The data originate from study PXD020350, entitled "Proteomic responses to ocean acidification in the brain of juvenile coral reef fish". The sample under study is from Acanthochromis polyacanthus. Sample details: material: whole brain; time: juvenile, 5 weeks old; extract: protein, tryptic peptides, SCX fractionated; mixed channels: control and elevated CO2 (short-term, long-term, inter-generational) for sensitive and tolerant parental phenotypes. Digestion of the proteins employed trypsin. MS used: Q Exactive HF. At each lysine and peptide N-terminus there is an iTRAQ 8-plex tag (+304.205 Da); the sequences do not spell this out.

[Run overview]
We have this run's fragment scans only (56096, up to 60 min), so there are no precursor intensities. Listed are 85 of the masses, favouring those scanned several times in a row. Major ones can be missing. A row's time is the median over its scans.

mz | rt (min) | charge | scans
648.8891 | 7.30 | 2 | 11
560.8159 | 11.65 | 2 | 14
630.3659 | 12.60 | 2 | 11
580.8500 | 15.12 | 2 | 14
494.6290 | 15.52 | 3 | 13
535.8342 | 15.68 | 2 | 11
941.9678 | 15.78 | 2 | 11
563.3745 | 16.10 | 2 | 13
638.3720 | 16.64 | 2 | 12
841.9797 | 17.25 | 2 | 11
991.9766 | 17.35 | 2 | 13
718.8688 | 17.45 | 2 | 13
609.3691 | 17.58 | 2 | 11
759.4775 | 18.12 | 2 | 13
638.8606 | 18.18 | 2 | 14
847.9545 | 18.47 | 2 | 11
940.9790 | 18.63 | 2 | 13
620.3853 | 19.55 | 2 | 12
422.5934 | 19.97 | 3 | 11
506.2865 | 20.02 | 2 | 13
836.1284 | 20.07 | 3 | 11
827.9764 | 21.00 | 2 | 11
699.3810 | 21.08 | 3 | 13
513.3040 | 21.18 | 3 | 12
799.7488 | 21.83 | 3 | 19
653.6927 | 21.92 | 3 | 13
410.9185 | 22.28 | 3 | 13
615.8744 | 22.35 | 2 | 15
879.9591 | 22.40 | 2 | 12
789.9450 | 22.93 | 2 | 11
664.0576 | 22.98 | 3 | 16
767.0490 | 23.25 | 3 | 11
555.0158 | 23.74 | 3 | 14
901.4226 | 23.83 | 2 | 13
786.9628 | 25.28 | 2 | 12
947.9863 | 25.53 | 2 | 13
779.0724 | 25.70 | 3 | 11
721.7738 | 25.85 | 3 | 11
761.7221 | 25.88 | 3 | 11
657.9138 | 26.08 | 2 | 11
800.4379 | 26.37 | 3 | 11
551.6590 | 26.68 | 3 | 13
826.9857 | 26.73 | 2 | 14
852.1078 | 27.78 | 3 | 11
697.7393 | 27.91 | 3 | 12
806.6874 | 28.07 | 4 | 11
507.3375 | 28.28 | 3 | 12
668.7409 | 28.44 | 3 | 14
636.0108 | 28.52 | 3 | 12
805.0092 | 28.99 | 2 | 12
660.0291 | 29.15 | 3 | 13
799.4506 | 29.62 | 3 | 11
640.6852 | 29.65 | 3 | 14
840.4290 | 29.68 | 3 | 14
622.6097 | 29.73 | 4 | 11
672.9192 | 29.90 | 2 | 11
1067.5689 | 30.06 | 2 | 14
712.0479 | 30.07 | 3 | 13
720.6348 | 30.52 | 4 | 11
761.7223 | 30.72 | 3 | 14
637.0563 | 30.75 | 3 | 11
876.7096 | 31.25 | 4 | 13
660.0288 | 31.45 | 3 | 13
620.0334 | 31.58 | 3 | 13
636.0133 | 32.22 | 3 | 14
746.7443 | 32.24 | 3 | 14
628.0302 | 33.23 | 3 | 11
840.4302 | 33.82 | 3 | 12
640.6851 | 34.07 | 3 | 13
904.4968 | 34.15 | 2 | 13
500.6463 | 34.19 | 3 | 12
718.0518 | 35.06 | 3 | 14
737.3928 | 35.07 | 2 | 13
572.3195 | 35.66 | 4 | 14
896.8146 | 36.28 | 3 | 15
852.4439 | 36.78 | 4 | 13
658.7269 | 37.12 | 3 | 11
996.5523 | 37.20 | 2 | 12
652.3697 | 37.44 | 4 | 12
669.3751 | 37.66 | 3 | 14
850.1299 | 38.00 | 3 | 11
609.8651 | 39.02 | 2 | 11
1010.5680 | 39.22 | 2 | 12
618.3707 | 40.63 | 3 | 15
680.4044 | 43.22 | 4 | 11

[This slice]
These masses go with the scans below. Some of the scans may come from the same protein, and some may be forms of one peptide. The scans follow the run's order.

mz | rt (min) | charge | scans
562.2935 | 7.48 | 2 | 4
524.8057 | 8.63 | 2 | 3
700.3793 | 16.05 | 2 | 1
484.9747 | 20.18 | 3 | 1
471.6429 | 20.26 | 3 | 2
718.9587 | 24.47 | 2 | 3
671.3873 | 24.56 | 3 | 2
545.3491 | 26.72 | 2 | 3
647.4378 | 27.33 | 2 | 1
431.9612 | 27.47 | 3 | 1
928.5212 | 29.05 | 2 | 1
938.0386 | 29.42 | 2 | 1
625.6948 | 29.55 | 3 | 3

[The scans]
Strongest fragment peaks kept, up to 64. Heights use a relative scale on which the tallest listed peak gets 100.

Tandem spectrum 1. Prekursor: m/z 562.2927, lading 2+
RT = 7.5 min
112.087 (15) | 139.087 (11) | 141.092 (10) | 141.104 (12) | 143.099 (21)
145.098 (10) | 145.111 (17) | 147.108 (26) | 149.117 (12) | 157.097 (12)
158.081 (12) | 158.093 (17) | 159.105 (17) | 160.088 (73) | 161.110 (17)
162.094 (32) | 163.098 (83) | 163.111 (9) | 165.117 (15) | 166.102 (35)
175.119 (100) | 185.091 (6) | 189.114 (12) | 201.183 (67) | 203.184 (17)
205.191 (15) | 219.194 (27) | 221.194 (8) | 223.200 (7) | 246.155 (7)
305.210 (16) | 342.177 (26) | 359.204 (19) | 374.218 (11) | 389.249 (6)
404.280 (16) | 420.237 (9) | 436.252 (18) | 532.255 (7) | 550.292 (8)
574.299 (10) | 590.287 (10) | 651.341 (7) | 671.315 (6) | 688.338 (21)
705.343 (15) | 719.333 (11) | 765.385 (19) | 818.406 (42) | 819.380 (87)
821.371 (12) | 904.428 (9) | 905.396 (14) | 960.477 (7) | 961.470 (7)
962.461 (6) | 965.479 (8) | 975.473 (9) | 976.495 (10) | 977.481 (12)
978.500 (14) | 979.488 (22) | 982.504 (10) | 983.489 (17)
Peptide call: MNTNPSR [secure, 99%]
Assignments:
112.087 (15) [immonium R-NH3] | 139.087 (11) [none] | 141.092 (10) [none] | 141.104 (12) [none] | 143.099 (21) [none]
145.098 (10) [none] | 145.111 (17) [none] | 147.108 (26) [none] | 149.117 (12) [none] | 157.097 (12) [none]
158.081 (12) [none] | 158.093 (17) [y1-NH3] | 159.105 (17) [none] | 160.088 (73) [none] | 161.110 (17) [none]
162.094 (32) [none] | 163.098 (83) [none] | 163.111 (9) [none] | 165.117 (15) [none] | 166.102 (35) [none]
175.119 (100) [y1] | 185.091 (6) [none] | 189.114 (12) [none] | 201.183 (67) [none] | 203.184 (17) [none]
205.191 (15) [none] | 219.194 (27) [none] | 221.194 (8) [none] | 223.200 (7) [none] | 246.155 (7) [none]
305.210 (16) [intact tag] | 342.177 (26) [y3-NH3] | 359.204 (19) [y3] | 374.218 (11) [none] | 389.249 (6) [none]
404.280 (16) [none] | 420.237 (9) [none] | 436.252 (18) [b1] | 532.255 (7) [none] | 550.292 (8) [b2]
574.299 (10) [y5] | 590.287 (10) [none] | 651.341 (7) [b3] | 671.315 (6) [y6-NH3] | 688.338 (21) [y6]
705.343 (15) [none] | 719.333 (11) [none] | 765.385 (19) [b4] | 818.406 (42) [none] | 819.380 (87) [none]
821.371 (12) [none] | 904.428 (9) [none] | 905.396 (14) [none] | 960.477 (7) [none] | 961.470 (7) [none]
962.461 (6) [none] | 965.479 (8) [none] | 975.473 (9) [none] | 976.495 (10) [none] | 977.481 (12) [none]
978.500 (14) [none] | 979.488 (22) [none] | 982.504 (10) [none] | 983.489 (17) [none]

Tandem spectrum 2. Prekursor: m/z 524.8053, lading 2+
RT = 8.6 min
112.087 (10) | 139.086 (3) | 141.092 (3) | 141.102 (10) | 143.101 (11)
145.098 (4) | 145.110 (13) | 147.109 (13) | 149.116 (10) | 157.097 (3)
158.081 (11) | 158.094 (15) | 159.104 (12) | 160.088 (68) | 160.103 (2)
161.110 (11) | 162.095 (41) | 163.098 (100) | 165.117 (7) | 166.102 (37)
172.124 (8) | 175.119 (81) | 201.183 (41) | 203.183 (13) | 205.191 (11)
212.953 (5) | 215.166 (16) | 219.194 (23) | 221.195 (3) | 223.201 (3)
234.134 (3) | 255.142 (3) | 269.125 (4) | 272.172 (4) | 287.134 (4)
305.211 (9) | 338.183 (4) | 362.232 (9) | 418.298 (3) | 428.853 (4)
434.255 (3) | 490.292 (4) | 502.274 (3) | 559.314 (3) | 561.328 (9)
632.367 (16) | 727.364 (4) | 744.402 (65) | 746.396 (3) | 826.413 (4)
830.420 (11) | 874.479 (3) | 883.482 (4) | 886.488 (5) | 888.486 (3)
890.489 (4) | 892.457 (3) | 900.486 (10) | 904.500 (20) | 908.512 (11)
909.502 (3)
Peptide call: GQAALER [probable, 85%] or GQAAIER [outside chance, 5%]
Assignments under the best match:
112.087 (10) [immonium R-NH3] | 139.086 (3) [none] | 141.092 (3) [none] | 141.102 (10) [none] | 143.101 (11) [none]
145.098 (4) [none] | 145.110 (13) [none] | 147.109 (13) [none] | 149.116 (10) [none] | 157.097 (3) [none]
158.081 (11) [none] | 158.094 (15) [y1-NH3] | 159.104 (12) [none] | 160.088 (68) [none] | 160.103 (2) [none]
161.110 (11) [none] | 162.095 (41) [none] | 163.098 (100) [none] | 165.117 (7) [none] | 166.102 (37) [none]
172.124 (8) [none] | 175.119 (81) [y1] | 201.183 (41) [none] | 203.183 (13) [none] | 205.191 (11) [none]
212.953 (5) [none] | 215.166 (16) [none] | 219.194 (23) [none] | 221.195 (3) [none] | 223.201 (3) [none]
234.134 (3) [none] | 255.142 (3) [none] | 269.125 (4) [none] | 272.172 (4) [none] | 287.134 (4) [y2-NH3]
305.211 (9) [intact tag] | 338.183 (4) [none] | 362.232 (9) [b1] | 418.298 (3) [none] | 428.853 (4) [none]
434.255 (3) [none] | 490.292 (4) [b2] | 502.274 (3) [none] | 559.314 (3) [y5] | 561.328 (9) [b3]
632.367 (16) [b4] | 727.364 (4) [none] | 744.402 (65) [none] | 746.396 (3) [none] | 826.413 (4) [none]
830.420 (11) [none] | 874.479 (3) [b6] | 883.482 (4) [none] | 886.488 (5) [none] | 888.486 (3) [none]
890.489 (4) [none] | 892.457 (3) [none] | 900.486 (10) [none] | 904.500 (20) [none] | 908.512 (11) [none]
909.502 (3) [none]

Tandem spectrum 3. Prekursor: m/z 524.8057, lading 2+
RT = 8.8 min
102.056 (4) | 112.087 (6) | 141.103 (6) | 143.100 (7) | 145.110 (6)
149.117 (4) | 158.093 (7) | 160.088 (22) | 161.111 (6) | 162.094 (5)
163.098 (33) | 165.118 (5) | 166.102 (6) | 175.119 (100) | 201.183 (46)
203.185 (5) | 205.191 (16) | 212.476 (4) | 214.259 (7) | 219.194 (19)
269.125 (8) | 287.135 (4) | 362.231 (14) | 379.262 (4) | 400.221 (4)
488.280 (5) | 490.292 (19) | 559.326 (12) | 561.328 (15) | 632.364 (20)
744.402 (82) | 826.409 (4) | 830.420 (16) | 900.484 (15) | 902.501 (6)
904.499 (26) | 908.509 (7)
Same precursor as scan 2 and at about the same time. Shared peaks include scan 2's b1, b2, b3, b4, y1 and y5.
Peptide call: GQAALER [probable, 90%] or GQAAIER [outside chance, 5%]
Assignments under the best match:
102.056 (4) [immonium E] | 112.087 (6) [immonium R-NH3] | 141.103 (6) [none] | 143.100 (7) [none] | 145.110 (6) [none]
149.117 (4) [none] | 158.093 (7) [y1-NH3] | 160.088 (22) [none] | 161.111 (6) [none] | 162.094 (5) [none]
163.098 (33) [none] | 165.118 (5) [none] | 166.102 (6) [none] | 175.119 (100) [y1] | 201.183 (46) [none]
203.185 (5) [none] | 205.191 (16) [none] | 212.476 (4) [none] | 214.259 (7) [none] | 219.194 (19) [none]
269.125 (8) [none] | 287.135 (4) [y2-NH3] | 362.231 (14) [b1] | 379.262 (4) [none] | 400.221 (4) [y3-NH3]
488.280 (5) [y4] | 490.292 (19) [b2] | 559.326 (12) [y5] | 561.328 (15) [b3] | 632.364 (20) [b4]
744.402 (82) [none] | 826.409 (4) [none] | 830.420 (16) [none] | 900.484 (15) [none] | 902.501 (6) [none]
904.499 (26) [none] | 908.509 (7) [none]

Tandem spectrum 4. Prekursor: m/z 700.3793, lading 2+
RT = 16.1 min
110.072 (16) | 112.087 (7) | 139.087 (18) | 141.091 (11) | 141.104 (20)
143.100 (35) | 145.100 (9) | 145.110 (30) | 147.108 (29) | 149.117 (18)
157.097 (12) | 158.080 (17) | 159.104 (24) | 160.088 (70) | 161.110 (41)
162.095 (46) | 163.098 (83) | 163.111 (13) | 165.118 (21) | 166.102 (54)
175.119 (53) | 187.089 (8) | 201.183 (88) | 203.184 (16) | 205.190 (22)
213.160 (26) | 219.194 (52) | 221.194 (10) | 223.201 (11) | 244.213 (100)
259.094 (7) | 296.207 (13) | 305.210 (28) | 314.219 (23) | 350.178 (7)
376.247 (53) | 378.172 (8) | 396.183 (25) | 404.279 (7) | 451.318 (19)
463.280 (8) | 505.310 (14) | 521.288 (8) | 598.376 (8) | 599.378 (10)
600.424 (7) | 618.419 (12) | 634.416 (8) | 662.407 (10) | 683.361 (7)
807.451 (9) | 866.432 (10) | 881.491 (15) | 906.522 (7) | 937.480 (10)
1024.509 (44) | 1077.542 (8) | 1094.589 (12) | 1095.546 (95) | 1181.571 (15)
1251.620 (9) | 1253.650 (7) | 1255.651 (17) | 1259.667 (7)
Peptide call: ASATTAVTSMR [probable, 90%]
Assignments:
110.072 (16) [none] | 112.087 (7) [immonium R-NH3] | 139.087 (18) [none] | 141.091 (11) [none] | 141.104 (20) [none]
143.100 (35) [none] | 145.100 (9) [none] | 145.110 (30) [none] | 147.108 (29) [none] | 149.117 (18) [none]
157.097 (12) [none] | 158.080 (17) [none] | 159.104 (24) [none] | 160.088 (70) [none] | 161.110 (41) [none]
162.095 (46) [none] | 163.098 (83) [none] | 163.111 (13) [none] | 165.118 (21) [none] | 166.102 (54) [none]
175.119 (53) [y1] | 187.089 (8) [none] | 201.183 (88) [none] | 203.184 (16) [none] | 205.190 (22) [none]
213.160 (26) [none] | 219.194 (52) [none] | 221.194 (10) [none] | 223.201 (11) [none] | 244.213 (100) [none]
259.094 (7) [none] | 296.207 (13) [none] | 305.210 (28) [intact tag] | 314.219 (23) [none] | 350.178 (7) [none]
376.247 (53) [b1] | 378.172 (8) [none] | 396.183 (25) [none] | 404.279 (7) [none] | 451.318 (19) [none]
463.280 (8) [b2] | 505.310 (14) [none] | 521.288 (8) [none] | 598.376 (8) [none] | 599.378 (10) [none]
600.424 (7) [none] | 618.419 (12) [none] | 634.416 (8) [none] | 662.407 (10) [none] | 683.361 (7) [none]
807.451 (9) [b6] | 866.432 (10) [y8] | 881.491 (15) [none] | 906.522 (7) [b7] | 937.480 (10) [y9]
1024.509 (44) [y10] | 1077.542 (8) [none] | 1094.589 (12) [b9] | 1095.546 (95) [none] | 1181.571 (15) [none]
1251.620 (9) [none] | 1253.650 (7) [none] | 1255.651 (17) [none] | 1259.667 (7) [none]

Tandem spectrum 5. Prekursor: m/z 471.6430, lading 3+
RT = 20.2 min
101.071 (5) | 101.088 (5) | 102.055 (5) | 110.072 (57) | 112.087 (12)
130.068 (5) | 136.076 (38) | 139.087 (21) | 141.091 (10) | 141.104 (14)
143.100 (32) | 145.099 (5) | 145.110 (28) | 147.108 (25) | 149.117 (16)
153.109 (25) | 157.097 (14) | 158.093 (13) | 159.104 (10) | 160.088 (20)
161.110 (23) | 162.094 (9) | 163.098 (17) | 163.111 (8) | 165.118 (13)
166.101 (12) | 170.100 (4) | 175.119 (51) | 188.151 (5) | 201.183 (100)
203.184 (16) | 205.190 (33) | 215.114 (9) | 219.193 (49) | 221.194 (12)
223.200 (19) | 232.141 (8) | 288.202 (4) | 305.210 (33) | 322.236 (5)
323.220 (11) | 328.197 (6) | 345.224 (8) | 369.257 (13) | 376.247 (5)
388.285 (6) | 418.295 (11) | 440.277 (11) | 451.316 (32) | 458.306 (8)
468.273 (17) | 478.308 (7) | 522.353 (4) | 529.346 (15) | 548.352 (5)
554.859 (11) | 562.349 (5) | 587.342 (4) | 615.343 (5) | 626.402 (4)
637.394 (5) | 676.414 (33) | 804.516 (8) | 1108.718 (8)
Peptide call: KFALLGR [secure, 99%]
Assignments:
101.071 (5) [none] | 101.088 (5) [none] | 102.055 (5) [none] | 110.072 (57) [none] | 112.087 (12) [immonium R-NH3]
130.068 (5) [none] | 136.076 (38) [none] | 139.087 (21) [none] | 141.091 (10) [none] | 141.104 (14) [none]
143.100 (32) [none] | 145.099 (5) [none] | 145.110 (28) [none] | 147.108 (25) [none] | 149.117 (16) [none]
153.109 (25) [none] | 157.097 (14) [none] | 158.093 (13) [y1-NH3] | 159.104 (10) [none] | 160.088 (20) [none]
161.110 (23) [none] | 162.094 (9) [none] | 163.098 (17) [none] | 163.111 (8) [none] | 165.118 (13) [none]
166.101 (12) [none] | 170.100 (4) [none] | 175.119 (51) [y1] | 188.151 (5) [none] | 201.183 (100) [none]
203.184 (16) [none] | 205.190 (33) [none] | 215.114 (9) [y2-NH3] | 219.193 (49) [none] | 221.194 (12) [none]
223.200 (19) [none] | 232.141 (8) [y2] | 288.202 (4) [none] | 305.210 (33) [intact tag] | 322.236 (5) [none]
323.220 (11) [none] | 328.197 (6) [y3-NH3] | 345.224 (8) [y3] | 369.257 (13) [b1++] | 376.247 (5) [none]
388.285 (6) [none] | 418.295 (11) [none] | 440.277 (11) [none] | 451.316 (32) [none] | 458.306 (8) [y4]
468.273 (17) [none] | 478.308 (7) [b3++] | 522.353 (4) [none] | 529.346 (15) [y5] | 548.352 (5) [none]
554.859 (11) [none] | 562.349 (5) [none] | 587.342 (4) [none] | 615.343 (5) [none] | 626.402 (4) [none]
637.394 (5) [none] | 676.414 (33) [y6] | 804.516 (8) [none] | 1108.718 (8) [none]

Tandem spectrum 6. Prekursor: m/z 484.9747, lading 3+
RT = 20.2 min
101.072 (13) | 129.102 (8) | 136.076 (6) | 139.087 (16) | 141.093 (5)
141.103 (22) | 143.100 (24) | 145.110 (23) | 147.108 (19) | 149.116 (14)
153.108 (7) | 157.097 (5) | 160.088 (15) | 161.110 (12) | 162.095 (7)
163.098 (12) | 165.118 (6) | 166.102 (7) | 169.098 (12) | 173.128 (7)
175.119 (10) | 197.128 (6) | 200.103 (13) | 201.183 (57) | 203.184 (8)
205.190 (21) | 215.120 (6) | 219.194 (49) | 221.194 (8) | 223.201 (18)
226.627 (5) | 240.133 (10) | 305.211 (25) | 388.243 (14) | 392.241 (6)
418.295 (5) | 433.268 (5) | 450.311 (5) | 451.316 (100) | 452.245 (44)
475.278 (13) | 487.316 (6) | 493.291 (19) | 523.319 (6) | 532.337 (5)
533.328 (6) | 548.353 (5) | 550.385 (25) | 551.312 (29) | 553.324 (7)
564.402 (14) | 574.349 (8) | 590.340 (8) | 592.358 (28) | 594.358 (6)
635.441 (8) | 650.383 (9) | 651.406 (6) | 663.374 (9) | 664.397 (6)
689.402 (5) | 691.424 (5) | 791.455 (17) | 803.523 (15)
Peptide call: M[Oxidation]VVPAALK [secure, 99%]
Assignments:
101.072 (13) [none] | 129.102 (8) [none] | 136.076 (6) [none] | 139.087 (16) [none] | 141.093 (5) [none]
141.103 (22) [none] | 143.100 (24) [none] | 145.110 (23) [none] | 147.108 (19) [none] | 149.116 (14) [none]
153.108 (7) [none] | 157.097 (5) [none] | 160.088 (15) [none] | 161.110 (12) [none] | 162.095 (7) [none]
163.098 (12) [none] | 165.118 (6) [none] | 166.102 (7) [none] | 169.098 (12) [none] | 173.128 (7) [none]
175.119 (10) [none] | 197.128 (6) [none] | 200.103 (13) [none] | 201.183 (57) [none] | 203.184 (8) [none]
205.190 (21) [none] | 215.120 (6) [none] | 219.194 (49) [none] | 221.194 (8) [none] | 223.201 (18) [none]
226.627 (5) [none] | 240.133 (10) [internal PAA] | 305.211 (25) [intact tag] | 388.243 (14) [none] | 392.241 (6) [none]
418.295 (5) [none] | 433.268 (5) [none] | 450.311 (5) [none] | 451.316 (100) [y1] | 452.245 (44) [b1]
475.278 (13) [none] | 487.316 (6) [b2-CH4SO] | 493.291 (19) [none] | 523.319 (6) [a2] | 532.337 (5) [none]
533.328 (6) [none] | 548.353 (5) [none] | 550.385 (25) [none] | 551.312 (29) [b2] | 553.324 (7) [none]
564.402 (14) [y2] | 574.349 (8) [none] | 590.340 (8) [none] | 592.358 (28) [none] | 594.358 (6) [none]
635.441 (8) [y3] | 650.383 (9) [b3] | 651.406 (6) [none] | 663.374 (9) [none] | 664.397 (6) [none]
689.402 (5) [none] | 691.424 (5) [none] | 791.455 (17) [none] | 803.523 (15) [y5]

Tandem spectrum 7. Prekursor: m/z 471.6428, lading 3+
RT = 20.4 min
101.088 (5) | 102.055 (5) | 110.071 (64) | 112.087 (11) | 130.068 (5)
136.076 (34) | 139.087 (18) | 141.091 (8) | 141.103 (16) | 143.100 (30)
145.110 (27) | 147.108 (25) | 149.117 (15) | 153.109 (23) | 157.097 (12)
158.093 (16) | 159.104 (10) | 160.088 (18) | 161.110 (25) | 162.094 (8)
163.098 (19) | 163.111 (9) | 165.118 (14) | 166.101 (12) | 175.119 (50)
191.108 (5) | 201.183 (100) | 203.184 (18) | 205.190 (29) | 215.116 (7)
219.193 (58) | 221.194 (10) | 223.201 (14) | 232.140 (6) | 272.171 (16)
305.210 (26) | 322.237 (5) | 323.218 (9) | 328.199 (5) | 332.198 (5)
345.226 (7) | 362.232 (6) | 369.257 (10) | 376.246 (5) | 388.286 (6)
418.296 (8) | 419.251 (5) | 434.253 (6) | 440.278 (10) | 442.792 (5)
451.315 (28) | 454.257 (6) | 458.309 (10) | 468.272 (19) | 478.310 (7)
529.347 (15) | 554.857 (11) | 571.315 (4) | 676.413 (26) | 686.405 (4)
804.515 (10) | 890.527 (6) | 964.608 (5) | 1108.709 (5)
The same precursor as scan 5 and at about the same time. Shared peaks include scan 5's b1++, b3++, y1, y2, y3, y4, y5 and y6.
Peptide call: KFALLGR [secure, 99%]
Assignments:
101.088 (5) [none] | 102.055 (5) [none] | 110.071 (64) [none] | 112.087 (11) [immonium R-NH3] | 130.068 (5) [none]
136.076 (34) [none] | 139.087 (18) [none] | 141.091 (8) [none] | 141.103 (16) [none] | 143.100 (30) [none]
145.110 (27) [none] | 147.108 (25) [none] | 149.117 (15) [none] | 153.109 (23) [none] | 157.097 (12) [none]
158.093 (16) [y1-NH3] | 159.104 (10) [none] | 160.088 (18) [none] | 161.110 (25) [none] | 162.094 (8) [none]
163.098 (19) [none] | 163.111 (9) [none] | 165.118 (14) [none] | 166.101 (12) [none] | 175.119 (50) [y1]
191.108 (5) [none] | 201.183 (100) [none] | 203.184 (18) [none] | 205.190 (29) [none] | 215.116 (7) [y2-NH3]
219.193 (58) [none] | 221.194 (10) [none] | 223.201 (14) [none] | 232.140 (6) [y2] | 272.171 (16) [none]
305.210 (26) [intact tag] | 322.237 (5) [none] | 323.218 (9) [none] | 328.199 (5) [y3-NH3] | 332.198 (5) [none]
345.226 (7) [y3] | 362.232 (6) [none] | 369.257 (10) [b1++] | 376.246 (5) [none] | 388.286 (6) [none]
418.296 (8) [none] | 419.251 (5) [none] | 434.253 (6) [none] | 440.278 (10) [none] | 442.792 (5) [b2++]
451.315 (28) [none] | 454.257 (6) [none] | 458.309 (10) [y4] | 468.272 (19) [none] | 478.310 (7) [b3++]
529.347 (15) [y5] | 554.857 (11) [none] | 571.315 (4) [none] | 676.413 (26) [y6] | 686.405 (4) [none]
804.515 (10) [none] | 890.527 (6) [none] | 964.608 (5) [none] | 1108.709 (5) [none]

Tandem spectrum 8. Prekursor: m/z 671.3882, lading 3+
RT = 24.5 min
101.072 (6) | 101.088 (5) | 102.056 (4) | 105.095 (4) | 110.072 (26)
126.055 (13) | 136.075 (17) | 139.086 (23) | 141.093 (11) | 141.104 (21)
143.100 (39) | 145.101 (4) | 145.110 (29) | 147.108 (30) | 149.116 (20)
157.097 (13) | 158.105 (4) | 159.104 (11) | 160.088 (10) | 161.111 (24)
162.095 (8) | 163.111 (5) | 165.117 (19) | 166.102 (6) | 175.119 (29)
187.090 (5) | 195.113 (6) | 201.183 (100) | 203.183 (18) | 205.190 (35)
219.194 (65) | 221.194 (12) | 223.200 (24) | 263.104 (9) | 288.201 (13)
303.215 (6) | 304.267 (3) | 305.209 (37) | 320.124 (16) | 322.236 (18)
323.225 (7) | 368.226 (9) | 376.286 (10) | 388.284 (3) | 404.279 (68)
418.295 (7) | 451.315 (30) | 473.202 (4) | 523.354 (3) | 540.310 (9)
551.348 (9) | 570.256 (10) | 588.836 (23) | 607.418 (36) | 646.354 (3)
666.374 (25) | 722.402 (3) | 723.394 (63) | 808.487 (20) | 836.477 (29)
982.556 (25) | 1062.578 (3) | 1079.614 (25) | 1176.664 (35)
Peptide call: VFDGIPPPYDKR [secure, 99%]
Assignments:
101.072 (6) [none] | 101.088 (5) [none] | 102.056 (4) [none] | 105.095 (4) [none] | 110.072 (26) [none]
126.055 (13) [none] | 136.075 (17) [immonium Y] | 139.086 (23) [none] | 141.093 (11) [none] | 141.104 (21) [none]
143.100 (39) [none] | 145.101 (4) [none] | 145.110 (29) [none] | 147.108 (30) [none] | 149.116 (20) [none]
157.097 (13) [none] | 158.105 (4) [none] | 159.104 (11) [none] | 160.088 (10) [none] | 161.111 (24) [none]
162.095 (8) [none] | 163.111 (5) [none] | 165.117 (19) [none] | 166.102 (6) [none] | 175.119 (29) [y1]
187.090 (5) [none] | 195.113 (6) [none] | 201.183 (100) [none] | 203.183 (18) [none] | 205.190 (35) [none]
219.194 (65) [none] | 221.194 (12) [none] | 223.200 (24) [none] | 263.104 (9) [none] | 288.201 (13) [none]
303.215 (6) [none] | 304.267 (3) [none] | 305.209 (37) [intact tag] | 320.124 (16) [internal FDG] | 322.236 (18) [none]
323.225 (7) [none] | 368.226 (9) [none] | 376.286 (10) [a1] | 388.284 (3) [none] | 404.279 (68) [b1]
418.295 (7) [none] | 451.315 (30) [none] | 473.202 (4) [internal PPYD] | 523.354 (3) [a2] | 540.310 (9) [y6++]
551.348 (9) [b2] | 570.256 (10) [internal PPPYD] | 588.836 (23) [y7++] | 607.418 (36) [y2] | 646.354 (3) [none]
666.374 (25) [b3] | 722.402 (3) [y10-H2O++] | 723.394 (63) [b4] | 808.487 (20) [a5] | 836.477 (29) [b5]
982.556 (25) [y5] | 1062.578 (3) [y6-NH3] | 1079.614 (25) [y6] | 1176.664 (35) [y7]

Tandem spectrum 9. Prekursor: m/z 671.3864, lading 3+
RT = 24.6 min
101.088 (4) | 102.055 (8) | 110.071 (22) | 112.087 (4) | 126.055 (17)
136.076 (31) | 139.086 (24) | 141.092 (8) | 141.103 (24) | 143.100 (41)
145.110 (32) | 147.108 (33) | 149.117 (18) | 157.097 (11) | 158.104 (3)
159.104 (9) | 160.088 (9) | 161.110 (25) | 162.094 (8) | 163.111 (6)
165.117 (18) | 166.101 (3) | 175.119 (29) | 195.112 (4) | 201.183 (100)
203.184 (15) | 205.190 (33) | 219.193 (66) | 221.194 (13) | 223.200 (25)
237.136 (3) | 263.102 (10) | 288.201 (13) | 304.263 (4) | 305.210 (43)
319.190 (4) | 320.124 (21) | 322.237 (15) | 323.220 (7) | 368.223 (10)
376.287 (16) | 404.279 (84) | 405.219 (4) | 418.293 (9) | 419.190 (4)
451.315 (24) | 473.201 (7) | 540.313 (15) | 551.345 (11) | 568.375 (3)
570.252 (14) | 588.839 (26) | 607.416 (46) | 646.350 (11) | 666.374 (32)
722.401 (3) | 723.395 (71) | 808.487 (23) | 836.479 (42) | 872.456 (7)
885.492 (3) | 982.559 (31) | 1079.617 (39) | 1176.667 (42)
The same precursor as scan 8 and at about the same time. Recurring here: that scan's b5, y1, y2, y5, y6, y6++, y7 and y7++.
Peptide call: VFDGIPPPYDKR [secure, 99%]
Assignments:
101.088 (4) [none] | 102.055 (8) [none] | 110.071 (22) [none] | 112.087 (4) [immonium R-NH3] | 126.055 (17) [none]
136.076 (31) [immonium Y] | 139.086 (24) [none] | 141.092 (8) [none] | 141.103 (24) [none] | 143.100 (41) [none]
145.110 (32) [none] | 147.108 (33) [none] | 149.117 (18) [none] | 157.097 (11) [none] | 158.104 (3) [none]
159.104 (9) [none] | 160.088 (9) [none] | 161.110 (25) [none] | 162.094 (8) [none] | 163.111 (6) [none]
165.117 (18) [none] | 166.101 (3) [none] | 175.119 (29) [y1] | 195.112 (4) [none] | 201.183 (100) [none]
203.184 (15) [none] | 205.190 (33) [none] | 219.193 (66) [none] | 221.194 (13) [none] | 223.200 (25) [none]
237.136 (3) [none] | 263.102 (10) [none] | 288.201 (13) [none] | 304.263 (4) [none] | 305.210 (43) [intact tag]
319.190 (4) [none] | 320.124 (21) [internal FDG] | 322.237 (15) [none] | 323.220 (7) [none] | 368.223 (10) [none]
376.287 (16) [a1] | 404.279 (84) [b1] | 405.219 (4) [none] | 418.293 (9) [none] | 419.190 (4) [none]
451.315 (24) [none] | 473.201 (7) [internal PPYD] | 540.313 (15) [y6++] | 551.345 (11) [b2] | 568.375 (3) [none]
570.252 (14) [internal PPPYD] | 588.839 (26) [y7++] | 607.416 (46) [y2] | 646.350 (11) [none] | 666.374 (32) [b3]
722.401 (3) [y10-H2O++] | 723.395 (71) [b4] | 808.487 (23) [a5] | 836.479 (42) [b5] | 872.456 (7) [none]
885.492 (3) [y4] | 982.559 (31) [y5] | 1079.617 (39) [y6] | 1176.667 (42) [y7]

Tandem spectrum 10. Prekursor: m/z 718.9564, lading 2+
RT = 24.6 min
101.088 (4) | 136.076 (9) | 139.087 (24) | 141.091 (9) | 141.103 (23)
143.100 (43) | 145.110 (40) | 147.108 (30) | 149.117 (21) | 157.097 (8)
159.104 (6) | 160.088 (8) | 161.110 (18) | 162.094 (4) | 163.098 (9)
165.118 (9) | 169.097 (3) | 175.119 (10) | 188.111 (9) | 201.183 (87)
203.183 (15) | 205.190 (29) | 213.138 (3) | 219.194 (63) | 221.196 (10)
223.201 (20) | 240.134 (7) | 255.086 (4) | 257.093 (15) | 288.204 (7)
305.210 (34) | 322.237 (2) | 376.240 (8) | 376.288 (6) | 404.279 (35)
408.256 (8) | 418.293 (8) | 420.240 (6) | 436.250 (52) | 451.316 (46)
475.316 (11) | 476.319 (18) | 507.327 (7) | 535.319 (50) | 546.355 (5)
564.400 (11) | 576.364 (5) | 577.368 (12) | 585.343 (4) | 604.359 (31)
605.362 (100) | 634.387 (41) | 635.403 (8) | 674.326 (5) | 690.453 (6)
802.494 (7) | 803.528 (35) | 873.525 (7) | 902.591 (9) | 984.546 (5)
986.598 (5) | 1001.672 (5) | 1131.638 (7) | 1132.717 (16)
Against scan 6, the neutral mass is about 16.00 Da lighter. Recurring here: scan 6's y1, y2 and y5. Shifted by that mass: that scan's b1 to 436.25, b2 to 535.32, b3 to 634.39.
Peptide call: MVVPAALK [secure, 99%]
Assignments:
101.088 (4) [none] | 136.076 (9) [none] | 139.087 (24) [none] | 141.091 (9) [none] | 141.103 (23) [none]
143.100 (43) [none] | 145.110 (40) [none] | 147.108 (30) [none] | 149.117 (21) [none] | 157.097 (8) [none]
159.104 (6) [none] | 160.088 (8) [none] | 161.110 (18) [none] | 162.094 (4) [none] | 163.098 (9) [none]
165.118 (9) [none] | 169.097 (3) [none] | 175.119 (10) [none] | 188.111 (9) [none] | 201.183 (87) [none]
203.183 (15) [none] | 205.190 (29) [none] | 213.138 (3) [none] | 219.194 (63) [none] | 221.196 (10) [none]
223.201 (20) [none] | 240.134 (7) [internal PAA] | 255.086 (4) [none] | 257.093 (15) [none] | 288.204 (7) [none]
305.210 (34) [intact tag] | 322.237 (2) [none] | 376.240 (8) [none] | 376.288 (6) [none] | 404.279 (35) [none]
408.256 (8) [a1] | 418.293 (8) [none] | 420.240 (6) [none] | 436.250 (52) [b1] | 451.316 (46) [y1]
475.316 (11) [none] | 476.319 (18) [none] | 507.327 (7) [a2] | 535.319 (50) [b2] | 546.355 (5) [none]
564.400 (11) [y2] | 576.364 (5) [none] | 577.368 (12) [none] | 585.343 (4) [none] | 604.359 (31) [none]
605.362 (100) [none] | 634.387 (41) [b3] | 635.403 (8) [none] | 674.326 (5) [none] | 690.453 (6) [none]
802.494 (7) [none] | 803.528 (35) [y5] | 873.525 (7) [b6] | 902.591 (9) [y6] | 984.546 (5) [none]
986.598 (5) [b7] | 1001.672 (5) [y7] | 1131.638 (7) [none] | 1132.717 (16) [none]

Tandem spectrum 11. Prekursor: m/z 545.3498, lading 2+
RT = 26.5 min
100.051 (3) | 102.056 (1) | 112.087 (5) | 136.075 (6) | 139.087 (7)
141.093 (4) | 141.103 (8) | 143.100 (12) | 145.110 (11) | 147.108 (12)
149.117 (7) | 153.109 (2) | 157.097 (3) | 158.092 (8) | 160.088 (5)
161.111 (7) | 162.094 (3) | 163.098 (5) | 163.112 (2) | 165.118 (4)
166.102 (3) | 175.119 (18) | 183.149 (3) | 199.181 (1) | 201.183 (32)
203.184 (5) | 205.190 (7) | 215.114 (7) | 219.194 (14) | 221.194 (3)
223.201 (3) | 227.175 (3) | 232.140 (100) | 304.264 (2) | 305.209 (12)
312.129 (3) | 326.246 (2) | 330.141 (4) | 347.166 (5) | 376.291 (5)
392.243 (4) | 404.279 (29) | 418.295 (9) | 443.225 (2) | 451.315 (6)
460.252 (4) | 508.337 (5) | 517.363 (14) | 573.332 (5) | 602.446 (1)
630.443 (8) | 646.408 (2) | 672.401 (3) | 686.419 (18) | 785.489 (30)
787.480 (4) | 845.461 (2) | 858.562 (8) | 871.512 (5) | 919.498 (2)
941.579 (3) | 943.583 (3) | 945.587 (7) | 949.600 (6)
Peptide call: VLLLDGR [secure, 99%]
Assignments:
100.051 (3) [none] | 102.056 (1) [none] | 112.087 (5) [immonium R-NH3] | 136.075 (6) [none] | 139.087 (7) [none]
141.093 (4) [none] | 141.103 (8) [none] | 143.100 (12) [none] | 145.110 (11) [none] | 147.108 (12) [none]
149.117 (7) [none] | 153.109 (2) [none] | 157.097 (3) [none] | 158.092 (8) [y1-NH3] | 160.088 (5) [none]
161.111 (7) [none] | 162.094 (3) [none] | 163.098 (5) [none] | 163.112 (2) [none] | 165.118 (4) [none]
166.102 (3) [none] | 175.119 (18) [y1] | 183.149 (3) [none] | 199.181 (1) [internal LL-CO] | 201.183 (32) [none]
203.184 (5) [none] | 205.190 (7) [none] | 215.114 (7) [y2-NH3] | 219.194 (14) [none] | 221.194 (3) [none]
223.201 (3) [none] | 227.175 (3) [internal LL] | 232.140 (100) [y2] | 304.264 (2) [none] | 305.209 (12) [intact tag]
312.129 (3) [none] | 326.246 (2) [none] | 330.141 (4) [y3-NH3] | 347.166 (5) [y3] | 376.291 (5) [a1]
392.243 (4) [none] | 404.279 (29) [b1] | 418.295 (9) [none] | 443.225 (2) [y4-NH3] | 451.315 (6) [none]
460.252 (4) [y4] | 508.337 (5) [none] | 517.363 (14) [b2] | 573.332 (5) [y5] | 602.446 (1) [a3]
630.443 (8) [b3] | 646.408 (2) [none] | 672.401 (3) [none] | 686.419 (18) [y6] | 785.489 (30) [none]
787.480 (4) [none] | 845.461 (2) [none] | 858.562 (8) [b5] | 871.512 (5) [none] | 919.498 (2) [none]
941.579 (3) [none] | 943.583 (3) [none] | 945.587 (7) [none] | 949.600 (6) [none]

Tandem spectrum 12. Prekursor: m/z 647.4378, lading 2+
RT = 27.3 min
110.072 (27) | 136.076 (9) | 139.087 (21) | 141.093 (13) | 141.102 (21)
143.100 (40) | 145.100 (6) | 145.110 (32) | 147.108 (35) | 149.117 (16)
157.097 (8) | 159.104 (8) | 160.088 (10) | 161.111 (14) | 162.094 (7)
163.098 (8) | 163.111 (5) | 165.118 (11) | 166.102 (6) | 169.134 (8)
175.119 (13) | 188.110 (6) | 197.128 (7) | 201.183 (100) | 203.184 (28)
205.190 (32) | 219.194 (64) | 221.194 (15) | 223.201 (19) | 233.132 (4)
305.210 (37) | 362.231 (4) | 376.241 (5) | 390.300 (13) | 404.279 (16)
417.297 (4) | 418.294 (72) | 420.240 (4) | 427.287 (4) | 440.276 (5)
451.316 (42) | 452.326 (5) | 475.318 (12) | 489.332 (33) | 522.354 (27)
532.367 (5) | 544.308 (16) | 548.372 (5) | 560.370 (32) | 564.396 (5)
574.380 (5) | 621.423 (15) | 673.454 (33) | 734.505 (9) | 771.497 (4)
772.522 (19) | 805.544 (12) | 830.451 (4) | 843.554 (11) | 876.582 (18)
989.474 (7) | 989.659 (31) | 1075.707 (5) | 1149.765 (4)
Peptide call: LAALVAK [secure, 98%]
Assignments:
110.072 (27) [none] | 136.076 (9) [none] | 139.087 (21) [none] | 141.093 (13) [none] | 141.102 (21) [none]
143.100 (40) [none] | 145.100 (6) [none] | 145.110 (32) [none] | 147.108 (35) [none] | 149.117 (16) [none]
157.097 (8) [none] | 159.104 (8) [none] | 160.088 (10) [none] | 161.111 (14) [none] | 162.094 (7) [none]
163.098 (8) [none] | 163.111 (5) [none] | 165.118 (11) [none] | 166.102 (6) [none] | 169.134 (8) [none]
175.119 (13) [none] | 188.110 (6) [none] | 197.128 (7) [none] | 201.183 (100) [none] | 203.184 (28) [none]
205.190 (32) [none] | 219.194 (64) [none] | 221.194 (15) [none] | 223.201 (19) [none] | 233.132 (4) [none]
305.210 (37) [intact tag] | 362.231 (4) [none] | 376.241 (5) [none] | 390.300 (13) [a1] | 404.279 (16) [none]
417.297 (4) [none] | 418.294 (72) [b1] | 420.240 (4) [none] | 427.287 (4) [none] | 440.276 (5) [none]
451.316 (42) [y1] | 452.326 (5) [none] | 475.318 (12) [none] | 489.332 (33) [b2] | 522.354 (27) [y2]
532.367 (5) [none] | 544.308 (16) [none] | 548.372 (5) [none] | 560.370 (32) [b3] | 564.396 (5) [none]
574.380 (5) [none] | 621.423 (15) [y3] | 673.454 (33) [b4] | 734.505 (9) [y4] | 771.497 (4) [none]
772.522 (19) [b5] | 805.544 (12) [y5] | 830.451 (4) [none] | 843.554 (11) [b6] | 876.582 (18) [y6]
989.474 (7) [none] | 989.659 (31) [none] | 1075.707 (5) [none] | 1149.765 (4) [none]

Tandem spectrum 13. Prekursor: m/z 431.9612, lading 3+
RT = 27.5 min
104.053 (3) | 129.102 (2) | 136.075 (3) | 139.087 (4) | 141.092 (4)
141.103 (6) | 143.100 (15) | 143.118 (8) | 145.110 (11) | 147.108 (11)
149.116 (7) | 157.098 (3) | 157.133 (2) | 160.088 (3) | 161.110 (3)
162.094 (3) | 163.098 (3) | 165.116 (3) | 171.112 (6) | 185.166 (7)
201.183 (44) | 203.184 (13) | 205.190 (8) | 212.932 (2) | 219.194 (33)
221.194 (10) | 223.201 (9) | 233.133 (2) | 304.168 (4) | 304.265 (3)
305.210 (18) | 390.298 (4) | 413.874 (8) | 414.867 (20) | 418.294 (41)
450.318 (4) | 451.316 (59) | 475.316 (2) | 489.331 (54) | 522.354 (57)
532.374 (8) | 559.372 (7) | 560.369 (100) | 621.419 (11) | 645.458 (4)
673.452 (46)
Same neutral mass as scan 12, in a different charge state and at about the same time. The peaks in common include scan 12's b1, b2, b3, b4, y1, y2 and y3.
Peptide call: LAALVAK [secure, 98%]
Assignments:
104.053 (3) [none] | 129.102 (2) [none] | 136.075 (3) [none] | 139.087 (4) [none] | 141.092 (4) [none]
141.103 (6) [none] | 143.100 (15) [none] | 143.118 (8) [internal VA-CO] | 145.110 (11) [none] | 147.108 (11) [none]
149.116 (7) [none] | 157.098 (3) [none] | 157.133 (2) [none] | 160.088 (3) [none] | 161.110 (3) [none]
162.094 (3) [none] | 163.098 (3) [none] | 165.116 (3) [none] | 171.112 (6) [internal VA] | 185.166 (7) [none]
201.183 (44) [none] | 203.184 (13) [none] | 205.190 (8) [none] | 212.932 (2) [none] | 219.194 (33) [none]
221.194 (10) [none] | 223.201 (9) [none] | 233.133 (2) [none] | 304.168 (4) [none] | 304.265 (3) [none]
305.210 (18) [intact tag] | 390.298 (4) [a1] | 413.874 (8) [none] | 414.867 (20) [none] | 418.294 (41) [b1]
450.318 (4) [none] | 451.316 (59) [y1] | 475.316 (2) [none] | 489.331 (54) [b2] | 522.354 (57) [y2]
532.374 (8) [a3] | 559.372 (7) [none] | 560.369 (100) [b3] | 621.419 (11) [y3] | 645.458 (4) [a4]
673.452 (46) [b4]

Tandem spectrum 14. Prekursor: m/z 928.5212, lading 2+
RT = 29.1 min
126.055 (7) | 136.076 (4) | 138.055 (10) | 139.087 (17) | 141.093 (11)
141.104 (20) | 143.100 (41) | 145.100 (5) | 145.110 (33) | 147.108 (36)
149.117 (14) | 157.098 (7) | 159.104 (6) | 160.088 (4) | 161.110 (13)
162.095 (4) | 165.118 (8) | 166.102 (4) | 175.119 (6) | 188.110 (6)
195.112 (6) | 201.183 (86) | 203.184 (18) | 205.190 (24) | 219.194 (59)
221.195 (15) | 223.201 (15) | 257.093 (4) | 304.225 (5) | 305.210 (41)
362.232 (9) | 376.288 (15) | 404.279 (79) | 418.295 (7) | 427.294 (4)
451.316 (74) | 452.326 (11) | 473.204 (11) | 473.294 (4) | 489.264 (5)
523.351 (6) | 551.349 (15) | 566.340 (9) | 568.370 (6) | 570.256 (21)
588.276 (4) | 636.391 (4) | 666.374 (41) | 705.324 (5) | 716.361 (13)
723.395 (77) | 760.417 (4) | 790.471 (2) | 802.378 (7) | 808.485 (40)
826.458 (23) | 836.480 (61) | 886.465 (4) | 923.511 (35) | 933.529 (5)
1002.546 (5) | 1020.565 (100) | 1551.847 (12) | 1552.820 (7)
Against scan 9, this peptide measures about 156.11 Da lighter. Shared peaks include scan 9's b1, b2, b3, b4 and b5. Shifted by that mass: that scan's y2 to 451.32 (y1 here), y5 to 826.46 (y4 here), y6 to 923.51 (y5 here), y7 to 1020.57 (y6 here).
Peptide call: VFDGIPPPYDK [secure, 99%]
Assignments:
126.055 (7) [none] | 136.076 (4) [immonium Y] | 138.055 (10) [none] | 139.087 (17) [none] | 141.093 (11) [none]
141.104 (20) [none] | 143.100 (41) [none] | 145.100 (5) [none] | 145.110 (33) [none] | 147.108 (36) [none]
149.117 (14) [none] | 157.098 (7) [none] | 159.104 (6) [none] | 160.088 (4) [none] | 161.110 (13) [none]
162.095 (4) [none] | 165.118 (8) [none] | 166.102 (4) [none] | 175.119 (6) [none] | 188.110 (6) [none]
195.112 (6) [internal PP] | 201.183 (86) [none] | 203.184 (18) [none] | 205.190 (24) [none] | 219.194 (59) [none]
221.195 (15) [none] | 223.201 (15) [none] | 257.093 (4) [none] | 304.225 (5) [none] | 305.210 (41) [intact tag]
362.232 (9) [none] | 376.288 (15) [a1] | 404.279 (79) [b1] | 418.295 (7) [none] | 427.294 (4) [none]
451.316 (74) [y1] | 452.326 (11) [none] | 473.204 (11) [internal PPYD] | 473.294 (4) [none] | 489.264 (5) [none]
523.351 (6) [a2] | 551.349 (15) [b2] | 566.340 (9) [y2] | 568.370 (6) [none] | 570.256 (21) [internal PPPYD]
588.276 (4) [none] | 636.391 (4) [none] | 666.374 (41) [b3] | 705.324 (5) [none] | 716.361 (13) [none]
723.395 (77) [b4] | 760.417 (4) [none] | 790.471 (2) [none] | 802.378 (7) [none] | 808.485 (40) [a5]
826.458 (23) [y4] | 836.480 (61) [b5] | 886.465 (4) [none] | 923.511 (35) [y5] | 933.529 (5) [b6]
1002.546 (5) [y6-H2O] | 1020.565 (100) [y6] | 1551.847 (12) [none] | 1552.820 (7) [none]

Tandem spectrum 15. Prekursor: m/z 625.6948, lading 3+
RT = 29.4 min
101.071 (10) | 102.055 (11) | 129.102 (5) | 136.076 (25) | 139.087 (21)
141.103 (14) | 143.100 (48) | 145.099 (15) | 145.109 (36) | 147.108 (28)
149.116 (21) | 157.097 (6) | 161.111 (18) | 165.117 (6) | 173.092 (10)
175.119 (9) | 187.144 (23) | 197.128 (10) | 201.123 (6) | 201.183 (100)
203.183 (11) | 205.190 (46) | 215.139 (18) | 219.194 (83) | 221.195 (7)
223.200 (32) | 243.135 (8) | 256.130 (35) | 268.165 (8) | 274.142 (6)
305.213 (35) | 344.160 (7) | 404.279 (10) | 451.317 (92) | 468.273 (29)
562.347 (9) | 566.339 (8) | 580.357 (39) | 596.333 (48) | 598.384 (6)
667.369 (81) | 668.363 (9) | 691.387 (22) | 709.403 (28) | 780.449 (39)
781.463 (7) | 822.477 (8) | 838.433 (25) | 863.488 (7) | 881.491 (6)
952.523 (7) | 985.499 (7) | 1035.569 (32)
Peptide call: YQAITATLEEK [secure, 99%]
Assignments:
101.071 (10) [immonium Q] | 102.055 (11) [immonium E] | 129.102 (5) [none] | 136.076 (25) [immonium Y] | 139.087 (21) [none]
141.103 (14) [none] | 143.100 (48) [none] | 145.099 (15) [none] | 145.109 (36) [none] | 147.108 (28) [none]
149.116 (21) [none] | 157.097 (6) [none] | 161.111 (18) [none] | 165.117 (6) [none] | 173.092 (10) [none]
175.119 (9) [none] | 187.144 (23) [none] | 197.128 (10) [none] | 201.123 (6) [none] | 201.183 (100) [none]
203.183 (11) [none] | 205.190 (46) [none] | 215.139 (18) [none] | 219.194 (83) [none] | 221.195 (7) [none]
223.200 (32) [none] | 243.135 (8) [none] | 256.130 (35) [none] | 268.165 (8) [none] | 274.142 (6) [none]
305.213 (35) [intact tag] | 344.160 (7) [none] | 404.279 (10) [none] | 451.317 (92) [y1] | 468.273 (29) [b1]
562.347 (9) [y2-H2O] | 566.339 (8) [none] | 580.357 (39) [y2] | 596.333 (48) [b2] | 598.384 (6) [none]
667.369 (81) [b3] | 668.363 (9) [none] | 691.387 (22) [y3-H2O] | 709.403 (28) [y3] | 780.449 (39) [b4]
781.463 (7) [none] | 822.477 (8) [y4] | 838.433 (25) [none] | 863.488 (7) [b5-H2O] | 881.491 (6) [b5]
952.523 (7) [b6] | 985.499 (7) [none] | 1035.569 (32) [b7-H2O]

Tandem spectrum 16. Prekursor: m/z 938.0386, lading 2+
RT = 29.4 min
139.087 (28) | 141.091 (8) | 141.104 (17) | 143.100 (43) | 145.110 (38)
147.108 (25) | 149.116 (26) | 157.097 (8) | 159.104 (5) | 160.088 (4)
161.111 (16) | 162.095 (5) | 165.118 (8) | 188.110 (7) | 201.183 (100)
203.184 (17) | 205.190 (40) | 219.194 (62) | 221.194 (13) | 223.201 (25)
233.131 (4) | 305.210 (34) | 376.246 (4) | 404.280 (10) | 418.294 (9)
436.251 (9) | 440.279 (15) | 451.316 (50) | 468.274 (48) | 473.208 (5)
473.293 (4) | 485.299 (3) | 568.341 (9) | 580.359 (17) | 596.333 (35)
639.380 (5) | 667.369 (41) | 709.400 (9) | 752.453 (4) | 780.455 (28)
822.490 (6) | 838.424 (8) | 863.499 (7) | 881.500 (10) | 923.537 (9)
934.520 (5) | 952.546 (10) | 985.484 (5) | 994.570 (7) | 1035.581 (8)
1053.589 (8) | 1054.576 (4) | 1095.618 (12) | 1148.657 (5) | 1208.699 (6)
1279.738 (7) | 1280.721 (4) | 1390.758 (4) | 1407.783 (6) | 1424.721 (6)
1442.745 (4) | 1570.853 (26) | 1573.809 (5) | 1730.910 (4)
The same neutral mass as scan 15, at another charge and at about the same time. The peaks in common include scan 15's b2, b3, b4, b5, y1, y2, y3 and y4.
Peptide call: YQAITATLEEK [secure, 99%]
Assignments:
139.087 (28) [none] | 141.091 (8) [none] | 141.104 (17) [none] | 143.100 (43) [none] | 145.110 (38) [none]
147.108 (25) [none] | 149.116 (26) [none] | 157.097 (8) [none] | 159.104 (5) [none] | 160.088 (4) [none]
161.111 (16) [none] | 162.095 (5) [none] | 165.118 (8) [none] | 188.110 (7) [none] | 201.183 (100) [none]
203.184 (17) [none] | 205.190 (40) [none] | 219.194 (62) [none] | 221.194 (13) [none] | 223.201 (25) [none]
233.131 (4) [none] | 305.210 (34) [intact tag] | 376.246 (4) [none] | 404.280 (10) [none] | 418.294 (9) [none]
436.251 (9) [none] | 440.279 (15) [a1] | 451.316 (50) [y1] | 468.274 (48) [b1] | 473.208 (5) [none]
473.293 (4) [none] | 485.299 (3) [none] | 568.341 (9) [a2] | 580.359 (17) [y2] | 596.333 (35) [b2]
639.380 (5) [a3] | 667.369 (41) [b3] | 709.400 (9) [y3] | 752.453 (4) [none] | 780.455 (28) [b4]
822.490 (6) [y4] | 838.424 (8) [none] | 863.499 (7) [b5-H2O] | 881.500 (10) [b5] | 923.537 (9) [y5]
934.520 (5) [b6-H2O] | 952.546 (10) [b6] | 985.484 (5) [none] | 994.570 (7) [y6] | 1035.581 (8) [b7-H2O]
1053.589 (8) [b7] | 1054.576 (4) [none] | 1095.618 (12) [y7] | 1148.657 (5) [b8-H2O] | 1208.699 (6) [y8]
1279.738 (7) [y9] | 1280.721 (4) [none] | 1390.758 (4) [y10-NH3] | 1407.783 (6) [y10] | 1424.721 (6) [none]
1442.745 (4) [none] | 1570.853 (26) [none] | 1573.809 (5) [none] | 1730.910 (4) [none]

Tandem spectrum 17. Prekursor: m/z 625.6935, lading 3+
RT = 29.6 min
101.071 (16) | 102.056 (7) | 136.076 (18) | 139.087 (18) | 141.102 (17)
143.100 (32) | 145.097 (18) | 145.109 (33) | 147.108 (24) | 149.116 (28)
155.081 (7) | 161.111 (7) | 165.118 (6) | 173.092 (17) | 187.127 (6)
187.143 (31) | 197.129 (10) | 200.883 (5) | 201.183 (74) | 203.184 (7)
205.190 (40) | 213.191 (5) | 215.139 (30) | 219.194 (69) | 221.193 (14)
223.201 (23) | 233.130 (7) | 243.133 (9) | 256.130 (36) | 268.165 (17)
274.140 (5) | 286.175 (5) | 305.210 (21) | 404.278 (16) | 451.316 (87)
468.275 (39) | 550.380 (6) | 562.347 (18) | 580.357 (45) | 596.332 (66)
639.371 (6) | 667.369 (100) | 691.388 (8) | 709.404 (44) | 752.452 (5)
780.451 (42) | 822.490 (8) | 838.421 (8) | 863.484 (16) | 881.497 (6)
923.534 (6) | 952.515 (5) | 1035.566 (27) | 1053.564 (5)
Same precursor as scan 15 and at about the same time. Recurring here: that scan's b2, b3, b4, b5, y1, y2, y3 and y4.
Peptide call: YQAITATLEEK [secure, 99%]
Assignments:
101.071 (16) [immonium Q] | 102.056 (7) [immonium E] | 136.076 (18) [immonium Y] | 139.087 (18) [none] | 141.102 (17) [none]
143.100 (32) [none] | 145.097 (18) [internal TA-CO] | 145.109 (33) [none] | 147.108 (24) [none] | 149.116 (28) [none]
155.081 (7) [internal TA-H2O] | 161.111 (7) [none] | 165.118 (6) [none] | 173.092 (17) [internal TA] | 187.127 (6) [none]
187.143 (31) [internal IT-CO] | 197.129 (10) [internal IT-H2O] | 200.883 (5) [none] | 201.183 (74) [none] | 203.184 (7) [none]
205.190 (40) [none] | 213.191 (5) [none] | 215.139 (30) [internal IT] | 219.194 (69) [none] | 221.193 (14) [none]
223.201 (23) [none] | 233.130 (7) [none] | 243.133 (9) [internal LE] | 256.130 (36) [internal TAT-H2O] | 268.165 (17) [internal AIT-H2O]
274.140 (5) [internal TAT] | 286.175 (5) [internal AIT] | 305.210 (21) [intact tag] | 404.278 (16) [none] | 451.316 (87) [y1]
468.275 (39) [b1] | 550.380 (6) [none] | 562.347 (18) [y2-H2O] | 580.357 (45) [y2] | 596.332 (66) [b2]
639.371 (6) [a3] | 667.369 (100) [b3] | 691.388 (8) [y3-H2O] | 709.404 (44) [y3] | 752.452 (5) [none]
780.451 (42) [b4] | 822.490 (8) [y4] | 838.421 (8) [none] | 863.484 (16) [b5-H2O] | 881.497 (6) [b5]
923.534 (6) [y5] | 952.515 (5) [none] | 1035.566 (27) [b7-H2O] | 1053.564 (5) [none]

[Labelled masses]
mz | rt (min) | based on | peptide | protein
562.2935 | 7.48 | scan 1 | MNTNPSR | Large ribosomal subunit protein uL13 (A0A3Q1F1P0)
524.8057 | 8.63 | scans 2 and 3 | GQAALER | Large ribosomal subunit protein uL13 (A0A3Q1F1P0)
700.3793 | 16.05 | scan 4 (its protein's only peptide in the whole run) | ASATTAVTSMR | Serpin domain-containing protein (A0A3Q1FPK0) (rests on one peptide)
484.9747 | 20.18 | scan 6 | M[Oxidation]VVPAALK | Large ribosomal subunit protein uL13 (A0A3Q1F1P0)
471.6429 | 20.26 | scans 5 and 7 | KFALLGR | Large ribosomal subunit protein uL13 (A0A3Q1F1P0)
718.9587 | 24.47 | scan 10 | MVVPAALK | Large ribosomal subunit protein uL13 (A0A3Q1F1P0)
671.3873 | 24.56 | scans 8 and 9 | VFDGIPPPYDKR | Large ribosomal subunit protein uL13 (A0A3Q1F1P0)
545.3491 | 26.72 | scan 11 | VLLLDGR | Large ribosomal subunit protein uL13 (A0A3Q1F1P0)
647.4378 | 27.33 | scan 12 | LAALVAK | Large ribosomal subunit protein uL13 (A0A3Q1F1P0)
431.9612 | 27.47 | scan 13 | LAALVAK | Large ribosomal subunit protein uL13 (A0A3Q1F1P0)
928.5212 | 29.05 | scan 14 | VFDGIPPPYDK | Large ribosomal subunit protein uL13 (A0A3Q1F1P0)
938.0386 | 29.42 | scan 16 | YQAITATLEEK | Large ribosomal subunit protein uL13 (A0A3Q1F1P0)
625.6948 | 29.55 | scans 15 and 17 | YQAITATLEEK | Large ribosomal subunit protein uL13 (A0A3Q1F1P0)

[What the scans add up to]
- Scans 1, 2, 3, 5, 6, 7, 8, 9, 10, 11, 12, 13, 14, 15, 16 and 17: 9 peptides of Large ribosomal subunit protein uL13 (A0A3Q1F1P0). These scans cover residues 8-14, 21-27, 64-70, 97-103, 106-117, 120-127, 136-142 and 151-161 of its 205 residues.